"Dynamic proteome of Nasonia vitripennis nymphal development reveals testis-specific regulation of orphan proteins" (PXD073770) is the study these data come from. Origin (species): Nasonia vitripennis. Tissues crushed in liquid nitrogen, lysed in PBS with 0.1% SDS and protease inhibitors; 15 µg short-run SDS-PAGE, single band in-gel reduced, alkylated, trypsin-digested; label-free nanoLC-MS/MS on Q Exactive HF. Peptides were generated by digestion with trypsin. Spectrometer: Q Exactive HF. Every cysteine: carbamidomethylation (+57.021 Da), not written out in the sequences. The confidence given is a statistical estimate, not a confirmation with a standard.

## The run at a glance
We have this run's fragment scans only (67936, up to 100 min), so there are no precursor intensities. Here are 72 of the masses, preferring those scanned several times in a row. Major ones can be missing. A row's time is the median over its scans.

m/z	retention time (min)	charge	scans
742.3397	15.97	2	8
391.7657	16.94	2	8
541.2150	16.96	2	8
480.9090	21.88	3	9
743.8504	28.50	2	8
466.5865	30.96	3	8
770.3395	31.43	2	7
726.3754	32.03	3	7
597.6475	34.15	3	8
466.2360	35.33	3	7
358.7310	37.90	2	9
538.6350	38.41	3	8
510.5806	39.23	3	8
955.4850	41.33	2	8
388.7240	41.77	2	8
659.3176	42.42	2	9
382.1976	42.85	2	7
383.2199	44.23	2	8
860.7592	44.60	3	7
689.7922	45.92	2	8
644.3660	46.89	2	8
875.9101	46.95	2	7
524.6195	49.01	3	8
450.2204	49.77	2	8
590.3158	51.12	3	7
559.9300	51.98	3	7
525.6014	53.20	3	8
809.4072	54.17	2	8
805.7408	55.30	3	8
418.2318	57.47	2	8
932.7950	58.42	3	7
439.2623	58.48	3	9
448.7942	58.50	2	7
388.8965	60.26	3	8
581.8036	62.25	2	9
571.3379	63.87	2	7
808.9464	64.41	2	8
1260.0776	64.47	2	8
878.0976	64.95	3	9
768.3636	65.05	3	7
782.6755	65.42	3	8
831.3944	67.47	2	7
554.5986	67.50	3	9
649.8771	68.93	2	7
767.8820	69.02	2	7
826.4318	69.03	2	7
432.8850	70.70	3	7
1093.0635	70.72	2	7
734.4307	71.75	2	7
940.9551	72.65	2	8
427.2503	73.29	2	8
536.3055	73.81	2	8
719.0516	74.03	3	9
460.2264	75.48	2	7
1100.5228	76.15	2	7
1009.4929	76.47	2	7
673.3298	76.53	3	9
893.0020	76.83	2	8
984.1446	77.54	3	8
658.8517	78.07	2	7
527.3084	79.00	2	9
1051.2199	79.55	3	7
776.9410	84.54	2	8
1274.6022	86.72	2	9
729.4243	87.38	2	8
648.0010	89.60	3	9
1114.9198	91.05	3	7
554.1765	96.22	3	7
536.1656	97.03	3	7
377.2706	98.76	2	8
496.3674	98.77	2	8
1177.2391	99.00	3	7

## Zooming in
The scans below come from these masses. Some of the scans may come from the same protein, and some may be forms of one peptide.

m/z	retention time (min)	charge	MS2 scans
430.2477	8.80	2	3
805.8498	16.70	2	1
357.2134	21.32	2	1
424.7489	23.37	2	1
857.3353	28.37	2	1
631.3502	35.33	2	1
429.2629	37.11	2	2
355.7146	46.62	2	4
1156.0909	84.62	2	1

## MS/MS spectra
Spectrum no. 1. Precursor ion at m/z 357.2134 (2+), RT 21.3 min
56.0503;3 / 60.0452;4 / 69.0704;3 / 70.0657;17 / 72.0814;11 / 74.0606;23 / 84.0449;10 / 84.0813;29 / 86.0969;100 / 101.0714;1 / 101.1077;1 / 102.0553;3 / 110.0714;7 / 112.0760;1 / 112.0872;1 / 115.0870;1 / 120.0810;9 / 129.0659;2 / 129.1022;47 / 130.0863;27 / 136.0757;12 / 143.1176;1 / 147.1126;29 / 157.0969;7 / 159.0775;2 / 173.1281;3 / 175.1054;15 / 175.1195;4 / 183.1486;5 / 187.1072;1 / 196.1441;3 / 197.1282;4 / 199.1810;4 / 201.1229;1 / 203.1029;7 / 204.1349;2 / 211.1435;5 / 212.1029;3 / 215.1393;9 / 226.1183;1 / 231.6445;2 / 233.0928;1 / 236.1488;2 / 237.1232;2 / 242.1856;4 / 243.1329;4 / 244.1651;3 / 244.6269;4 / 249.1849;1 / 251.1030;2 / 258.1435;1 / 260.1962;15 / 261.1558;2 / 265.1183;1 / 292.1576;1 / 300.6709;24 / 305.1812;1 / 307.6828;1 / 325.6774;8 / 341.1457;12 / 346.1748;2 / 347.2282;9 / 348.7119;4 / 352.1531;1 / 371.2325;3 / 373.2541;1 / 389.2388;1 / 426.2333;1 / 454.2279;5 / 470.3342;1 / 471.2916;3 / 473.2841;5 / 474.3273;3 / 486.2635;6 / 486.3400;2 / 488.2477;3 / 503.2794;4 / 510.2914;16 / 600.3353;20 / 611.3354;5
Peak labels: none made
First choice: unassigned

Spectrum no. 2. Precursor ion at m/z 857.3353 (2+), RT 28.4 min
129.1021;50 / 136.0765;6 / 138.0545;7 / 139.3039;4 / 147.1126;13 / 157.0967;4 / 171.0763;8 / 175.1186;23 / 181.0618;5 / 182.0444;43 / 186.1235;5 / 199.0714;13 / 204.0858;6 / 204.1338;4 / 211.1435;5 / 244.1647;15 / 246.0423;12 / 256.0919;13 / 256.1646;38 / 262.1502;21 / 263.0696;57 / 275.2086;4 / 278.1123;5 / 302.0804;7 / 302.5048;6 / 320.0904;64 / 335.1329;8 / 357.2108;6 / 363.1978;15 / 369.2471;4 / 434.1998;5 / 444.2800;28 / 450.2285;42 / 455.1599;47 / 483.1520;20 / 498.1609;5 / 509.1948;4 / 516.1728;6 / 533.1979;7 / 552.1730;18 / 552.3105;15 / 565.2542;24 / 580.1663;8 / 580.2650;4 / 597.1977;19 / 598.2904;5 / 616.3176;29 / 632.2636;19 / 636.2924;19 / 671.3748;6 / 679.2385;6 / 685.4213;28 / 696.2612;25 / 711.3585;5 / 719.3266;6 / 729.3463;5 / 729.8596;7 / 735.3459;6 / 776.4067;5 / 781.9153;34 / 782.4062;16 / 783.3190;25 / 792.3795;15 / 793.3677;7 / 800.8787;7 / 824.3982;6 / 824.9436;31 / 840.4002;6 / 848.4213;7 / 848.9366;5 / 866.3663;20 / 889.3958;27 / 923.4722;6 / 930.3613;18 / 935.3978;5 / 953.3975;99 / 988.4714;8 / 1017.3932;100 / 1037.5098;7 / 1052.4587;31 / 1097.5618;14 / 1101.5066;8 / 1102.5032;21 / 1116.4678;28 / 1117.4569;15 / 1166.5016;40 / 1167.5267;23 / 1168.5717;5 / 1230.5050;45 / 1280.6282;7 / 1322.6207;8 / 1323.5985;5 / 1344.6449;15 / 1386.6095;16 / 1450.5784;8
Peak labels: none made
First choice: no peptide assigned

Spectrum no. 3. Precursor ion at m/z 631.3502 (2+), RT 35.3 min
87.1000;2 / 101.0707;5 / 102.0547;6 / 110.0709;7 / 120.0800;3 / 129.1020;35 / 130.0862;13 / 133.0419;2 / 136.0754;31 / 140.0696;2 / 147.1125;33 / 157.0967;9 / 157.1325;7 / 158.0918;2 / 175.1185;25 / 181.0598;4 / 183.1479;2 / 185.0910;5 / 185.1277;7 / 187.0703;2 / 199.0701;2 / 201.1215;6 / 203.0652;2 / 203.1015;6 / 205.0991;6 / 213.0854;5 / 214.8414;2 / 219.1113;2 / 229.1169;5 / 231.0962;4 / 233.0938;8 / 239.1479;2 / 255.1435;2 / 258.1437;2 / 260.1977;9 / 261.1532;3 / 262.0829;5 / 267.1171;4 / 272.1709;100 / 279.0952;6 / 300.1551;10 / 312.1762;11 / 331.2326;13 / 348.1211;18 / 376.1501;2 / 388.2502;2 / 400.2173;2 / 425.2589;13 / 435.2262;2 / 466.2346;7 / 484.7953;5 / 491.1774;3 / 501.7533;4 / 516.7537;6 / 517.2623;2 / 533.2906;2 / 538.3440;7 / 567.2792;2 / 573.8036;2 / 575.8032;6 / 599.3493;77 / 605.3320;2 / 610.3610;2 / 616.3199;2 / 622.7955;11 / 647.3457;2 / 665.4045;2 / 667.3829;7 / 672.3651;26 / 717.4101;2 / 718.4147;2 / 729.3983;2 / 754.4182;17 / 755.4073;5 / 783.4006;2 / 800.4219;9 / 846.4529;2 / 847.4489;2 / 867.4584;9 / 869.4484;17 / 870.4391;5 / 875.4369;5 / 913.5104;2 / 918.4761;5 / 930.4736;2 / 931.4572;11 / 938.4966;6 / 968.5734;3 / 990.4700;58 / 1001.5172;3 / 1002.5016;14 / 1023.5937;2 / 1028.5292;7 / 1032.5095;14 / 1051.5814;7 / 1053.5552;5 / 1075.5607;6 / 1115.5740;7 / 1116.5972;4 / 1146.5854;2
Peak labels:
| m/z | ion |
|---|---|
| 147.11 | y1+ +K |
| 260.20 | y2+ +L |
| 331.23 | y3+ +A |
| 533.29 | y5+ +SD |
| 616.32 | b5+ |
| 729.40 | b6+ +L |
| 931.46 | b8+ +SD |
| 466.23 | b8++ |
| 1002.50 | b9+ +A |
| 501.75 | b9++ |
| 1115.57 | b10+ +L |
| 129.10 | y1-H2O+ |
| 130.09 | y1-NH3+ |
| 258.14 | y5-H2O++ |
| 239.15 | b2-NH3+ |
| 300.16 | b5-NH3++ |
| 665.40 | b6-CH4SO+ |
| 867.46 | b8-CH4SO+ |
| 938.50 | b9-CH4SO+ |
| 1051.58 | b10-CH4SO+ |
| 599.35 | prec-CH4SO++ |
First choice: VRM[+15.9949]NVLSDALK (prob. 0.99)

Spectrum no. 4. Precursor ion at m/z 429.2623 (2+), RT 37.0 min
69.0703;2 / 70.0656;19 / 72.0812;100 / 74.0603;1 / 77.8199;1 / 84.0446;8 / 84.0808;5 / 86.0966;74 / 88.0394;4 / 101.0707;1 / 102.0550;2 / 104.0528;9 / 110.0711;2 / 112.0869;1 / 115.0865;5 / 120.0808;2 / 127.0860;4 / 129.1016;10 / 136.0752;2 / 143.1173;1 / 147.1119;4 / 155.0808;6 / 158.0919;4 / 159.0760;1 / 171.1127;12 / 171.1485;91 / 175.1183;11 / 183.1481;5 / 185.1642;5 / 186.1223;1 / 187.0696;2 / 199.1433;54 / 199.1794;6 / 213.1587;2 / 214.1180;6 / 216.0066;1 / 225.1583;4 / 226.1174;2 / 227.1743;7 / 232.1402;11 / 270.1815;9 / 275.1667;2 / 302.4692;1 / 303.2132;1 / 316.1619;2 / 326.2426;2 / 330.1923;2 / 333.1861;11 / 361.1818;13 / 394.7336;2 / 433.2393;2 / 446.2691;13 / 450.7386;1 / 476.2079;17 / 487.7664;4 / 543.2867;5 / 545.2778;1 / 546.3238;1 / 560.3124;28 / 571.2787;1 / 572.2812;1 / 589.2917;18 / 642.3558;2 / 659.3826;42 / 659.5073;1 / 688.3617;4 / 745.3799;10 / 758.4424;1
Peak labels:
| m/z | ion |
|---|---|
| 175.12 | y1+ +R |
| 232.14 | y2+ +G |
| 333.19 | y3+ +T |
| 446.27 | y4+ +L |
| 560.31 | y5+ +N |
| 659.38 | y6+ +V |
| 330.19 | y6++ |
| 758.44 | y7+ +V |
| 199.14 | b2+ +VV |
| 158.09 | y1-NH3+ |
| 316.16 | y3-NH3+ |
| 543.29 | y5-NH3+ |
| 642.36 | y6-NH3+ |
| 171.15 | a2+ |
| 159.08 | internal-TG |
| 186.12 | internal-VN-CO |
| 214.12 | internal-VN |
| 72.08 | Imm-V |
| 74.06 | Imm-T |
| 86.10 | Imm-L/I |
| 112.09 | Imm-R-NH3 |
First choice: VVVNLTGR (prob. 0.99)
Probable co-eluting peptide: IGVLDEGR (2+, m/z 429.74): b2+ 171.11, b3+ 270.18, y3+ 361.18, y4+ 476.21, y5+ 589.29, y6+ 688.36, y7+ 745.38

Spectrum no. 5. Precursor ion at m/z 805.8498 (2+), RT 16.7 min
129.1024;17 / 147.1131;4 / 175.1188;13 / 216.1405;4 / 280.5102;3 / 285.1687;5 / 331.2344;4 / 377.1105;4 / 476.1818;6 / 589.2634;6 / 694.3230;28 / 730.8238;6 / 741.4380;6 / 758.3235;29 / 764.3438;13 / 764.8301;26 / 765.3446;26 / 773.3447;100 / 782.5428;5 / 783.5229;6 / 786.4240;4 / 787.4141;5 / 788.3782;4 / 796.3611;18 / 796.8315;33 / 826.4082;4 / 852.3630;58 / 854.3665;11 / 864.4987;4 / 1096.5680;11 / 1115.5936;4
Peak labels: none made
First choice: unassigned

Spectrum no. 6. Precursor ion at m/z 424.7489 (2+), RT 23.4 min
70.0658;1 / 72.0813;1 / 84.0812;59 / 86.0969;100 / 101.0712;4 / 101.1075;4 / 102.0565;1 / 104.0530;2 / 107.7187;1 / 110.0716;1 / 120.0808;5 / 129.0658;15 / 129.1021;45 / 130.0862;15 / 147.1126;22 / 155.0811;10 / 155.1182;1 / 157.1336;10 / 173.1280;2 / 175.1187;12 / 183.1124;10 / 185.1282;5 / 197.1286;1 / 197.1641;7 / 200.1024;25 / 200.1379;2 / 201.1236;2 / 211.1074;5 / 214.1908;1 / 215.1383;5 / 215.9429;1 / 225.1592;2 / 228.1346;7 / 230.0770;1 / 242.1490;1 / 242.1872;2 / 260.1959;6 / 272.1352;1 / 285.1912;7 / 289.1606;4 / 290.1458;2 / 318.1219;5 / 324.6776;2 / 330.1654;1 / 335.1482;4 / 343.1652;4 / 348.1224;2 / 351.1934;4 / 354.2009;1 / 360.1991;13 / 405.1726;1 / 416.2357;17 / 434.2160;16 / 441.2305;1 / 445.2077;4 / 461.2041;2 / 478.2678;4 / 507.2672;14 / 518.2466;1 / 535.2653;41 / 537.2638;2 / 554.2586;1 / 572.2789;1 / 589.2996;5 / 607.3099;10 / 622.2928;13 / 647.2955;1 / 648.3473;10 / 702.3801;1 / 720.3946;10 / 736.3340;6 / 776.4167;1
Peak labels:
| m/z | ion |
|---|---|
| 147.11 | y1+ +K |
| 478.27 | y4+ +TMV |
| 607.31 | y5+ +E |
| 720.39 | y6+ +I |
| 242.19 | b2+ +KI |
| 702.38 | b6+ |
| 129.10 | y1-H2O+ |
| 130.09 | y1-NH3+ |
| 589.30 | y5-H2O+ |
| 225.16 | b2-NH3+ |
| 354.20 | b3-NH3+ |
| 101.11 | a1+ |
| 214.19 | a2+ |
| 416.24 | prec-NH3++ |
| 461.20 | internal-ETMV |
| 72.08 | Imm-V |
| 84.08 | Imm-K-NH3 |
| 86.10 | Imm-L/I |
| 104.05 | Imm-M |
First choice: KIETMVK (prob. 0.90)
Probable co-eluting peptide: LNDFANR (2+, m/z 425.21): y1+ 175.12, b2+ 228.13, y2+ 289.16, y3+ 360.20, y4+ 507.27, y5+ 622.29, y6+ 736.33

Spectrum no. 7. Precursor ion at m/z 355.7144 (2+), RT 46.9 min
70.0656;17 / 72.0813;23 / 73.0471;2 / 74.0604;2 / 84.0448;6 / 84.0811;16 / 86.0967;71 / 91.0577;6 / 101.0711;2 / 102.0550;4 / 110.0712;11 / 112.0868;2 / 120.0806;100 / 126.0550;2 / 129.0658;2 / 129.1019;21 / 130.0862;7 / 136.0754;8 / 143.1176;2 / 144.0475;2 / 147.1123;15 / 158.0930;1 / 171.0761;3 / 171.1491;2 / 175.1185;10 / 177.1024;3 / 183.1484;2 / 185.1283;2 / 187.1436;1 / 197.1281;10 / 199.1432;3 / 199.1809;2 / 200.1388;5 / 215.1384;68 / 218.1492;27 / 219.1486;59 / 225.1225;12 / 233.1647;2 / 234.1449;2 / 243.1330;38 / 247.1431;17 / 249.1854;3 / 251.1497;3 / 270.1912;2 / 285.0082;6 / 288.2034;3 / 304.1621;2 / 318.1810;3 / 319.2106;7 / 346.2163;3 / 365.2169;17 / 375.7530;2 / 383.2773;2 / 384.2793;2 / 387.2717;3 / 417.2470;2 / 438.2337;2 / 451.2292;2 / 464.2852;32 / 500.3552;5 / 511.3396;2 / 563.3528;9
Peak labels: none made
First choice: unknown

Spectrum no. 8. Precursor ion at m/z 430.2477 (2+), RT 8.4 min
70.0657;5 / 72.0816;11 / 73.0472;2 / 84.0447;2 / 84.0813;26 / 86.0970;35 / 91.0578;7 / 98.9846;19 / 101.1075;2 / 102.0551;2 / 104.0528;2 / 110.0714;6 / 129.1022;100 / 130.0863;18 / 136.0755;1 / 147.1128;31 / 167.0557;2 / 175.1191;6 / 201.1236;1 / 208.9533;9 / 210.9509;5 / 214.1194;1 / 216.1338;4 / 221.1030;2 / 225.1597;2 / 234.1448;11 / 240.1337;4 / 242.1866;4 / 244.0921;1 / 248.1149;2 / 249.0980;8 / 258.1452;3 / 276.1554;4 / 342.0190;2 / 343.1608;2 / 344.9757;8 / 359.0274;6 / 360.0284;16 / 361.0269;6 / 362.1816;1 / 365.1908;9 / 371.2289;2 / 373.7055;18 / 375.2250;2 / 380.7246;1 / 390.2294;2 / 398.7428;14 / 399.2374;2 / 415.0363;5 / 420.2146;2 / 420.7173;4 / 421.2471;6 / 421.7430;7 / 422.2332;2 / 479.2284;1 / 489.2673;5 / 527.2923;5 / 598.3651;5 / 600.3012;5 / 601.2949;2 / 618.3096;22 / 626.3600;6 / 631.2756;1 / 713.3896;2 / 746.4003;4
Peak labels:
| m/z | ion |
|---|---|
| 147.11 | y1+ +K |
| 276.16 | y2+ +E |
| 375.23 | y3+ +V |
| 489.27 | y4+ +N |
| 618.31 | y5+ +E |
| 746.40 | y6+ +K |
| 373.71 | y6++ |
| 242.19 | b2+ +LK |
| 371.23 | b3+ +E |
| 713.39 | b6+ +NVE |
| 129.10 | y1-H2O+ |
| 130.09 | y1-NH3+ |
| 258.15 | y2-H2O+ |
| 600.30 | y5-H2O+ |
| 365.19 | y6-NH3++ |
| 225.16 | b2-NH3+ |
| 421.25 | prec-H2O++ |
| 343.16 | internal-ENV |
| 72.08 | Imm-V |
| 84.04 | Imm-E-H2O |
| 84.08 | Imm-K-NH3 |
| 86.10 | Imm-L/I |
| 101.11 | Imm-K |
| 102.06 | Imm-E |
First choice: LKENVEK (prob. 0.90)

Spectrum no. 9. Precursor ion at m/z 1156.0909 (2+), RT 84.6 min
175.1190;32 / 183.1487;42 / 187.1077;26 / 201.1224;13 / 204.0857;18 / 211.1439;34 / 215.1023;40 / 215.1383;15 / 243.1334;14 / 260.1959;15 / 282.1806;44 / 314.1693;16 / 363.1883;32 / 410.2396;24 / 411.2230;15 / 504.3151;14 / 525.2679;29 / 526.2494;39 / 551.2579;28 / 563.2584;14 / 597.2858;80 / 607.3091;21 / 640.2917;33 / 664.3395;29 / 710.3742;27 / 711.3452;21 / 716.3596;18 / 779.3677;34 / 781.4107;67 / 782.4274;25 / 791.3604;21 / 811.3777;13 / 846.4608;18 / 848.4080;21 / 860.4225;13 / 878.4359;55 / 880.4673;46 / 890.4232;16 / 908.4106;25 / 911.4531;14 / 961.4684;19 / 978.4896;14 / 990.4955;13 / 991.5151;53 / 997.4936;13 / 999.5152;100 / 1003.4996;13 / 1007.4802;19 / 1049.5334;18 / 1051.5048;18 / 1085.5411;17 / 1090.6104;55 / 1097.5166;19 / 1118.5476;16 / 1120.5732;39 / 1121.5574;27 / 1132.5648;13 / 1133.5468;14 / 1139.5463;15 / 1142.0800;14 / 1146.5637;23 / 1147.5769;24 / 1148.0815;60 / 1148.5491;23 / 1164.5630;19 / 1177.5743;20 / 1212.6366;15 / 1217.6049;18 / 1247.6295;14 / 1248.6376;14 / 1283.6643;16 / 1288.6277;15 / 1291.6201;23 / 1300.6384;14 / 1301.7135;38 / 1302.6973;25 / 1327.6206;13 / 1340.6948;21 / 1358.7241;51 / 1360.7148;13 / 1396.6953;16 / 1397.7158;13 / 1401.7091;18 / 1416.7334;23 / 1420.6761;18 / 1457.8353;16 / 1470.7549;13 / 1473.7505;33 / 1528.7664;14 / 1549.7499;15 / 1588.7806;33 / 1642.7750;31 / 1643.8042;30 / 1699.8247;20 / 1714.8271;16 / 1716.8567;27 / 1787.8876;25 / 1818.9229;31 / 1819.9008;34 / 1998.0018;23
Peak labels:
| m/z | ion |
|---|---|
| 363.19 | y3+ +SEK |
| 526.25 | y4+ +Y |
| 597.29 | y5+ +A |
| 710.37 | y6+ +I |
| 781.41 | y7+ +A |
| 880.47 | y8+ +V |
| 1090.61 | y10+ +PI |
| 1301.71 | y12+ +PN |
| 1358.72 | y13+ +G |
| 1473.75 | y14+ +D |
| 1588.78 | y15+ +D |
| 1716.86 | y16+ +Q |
| 1787.89 | y17+ +A |
| 1998.00 | y19+ +PL |
| 999.52 | y19++ |
| 215.10 | b2+ +DV |
| 314.17 | b3+ +V |
| 411.22 | b4+ +P |
| 1340.69 | y13-H2O+ |
| 1699.82 | y16-NH3+ |
| 990.50 | y19-H2O++ |
| 1300.64 | b13-H2O+ |
| 187.11 | a2+ |
| 1147.58 | prec-NH3++ |
| 282.18 | internal-PLA |
| 410.24 | internal-PLAQ |
| 525.27 | internal-PLAQD |
| 640.29 | internal-PLAQDD |
| 1148.08 | prec-NH3++ isotope |
First choice: DVVPLAQDDGPNPIVAIAYSEK (prob. 0.99)

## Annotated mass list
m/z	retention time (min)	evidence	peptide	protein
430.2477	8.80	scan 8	LKENVEK	-
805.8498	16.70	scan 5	unknown	-
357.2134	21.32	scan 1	unknown	-
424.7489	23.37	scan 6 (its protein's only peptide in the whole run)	KIETMVK	1-phosphatidylinositol-3-phosphate 5-kinase (A0A7M7H4Y0) (rests on one peptide)
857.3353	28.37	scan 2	unknown	-
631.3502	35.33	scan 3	VRM[+15.9949]NVLSDALK	40S ribosomal protein S15a (A0A7M7G8K0)
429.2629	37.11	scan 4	VVVNLTGR	40S ribosomal protein S15a (A0A7M7G8K0)
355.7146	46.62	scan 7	unknown	-
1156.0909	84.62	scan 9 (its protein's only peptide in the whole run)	DVVPLAQDDGPNPIVAIAYSEK	Protein farnesyltransferase/geranylgeranyltransferase type-1 subunit alpha (A0A7M7HGB0) (rests on one peptide)

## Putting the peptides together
- Scans 3 and 4: 2 peptides of 40S ribosomal protein S15a (100113931, A0A7M7G8K0). These scans cover residues 2-12 and 61-68 of its 130 residues.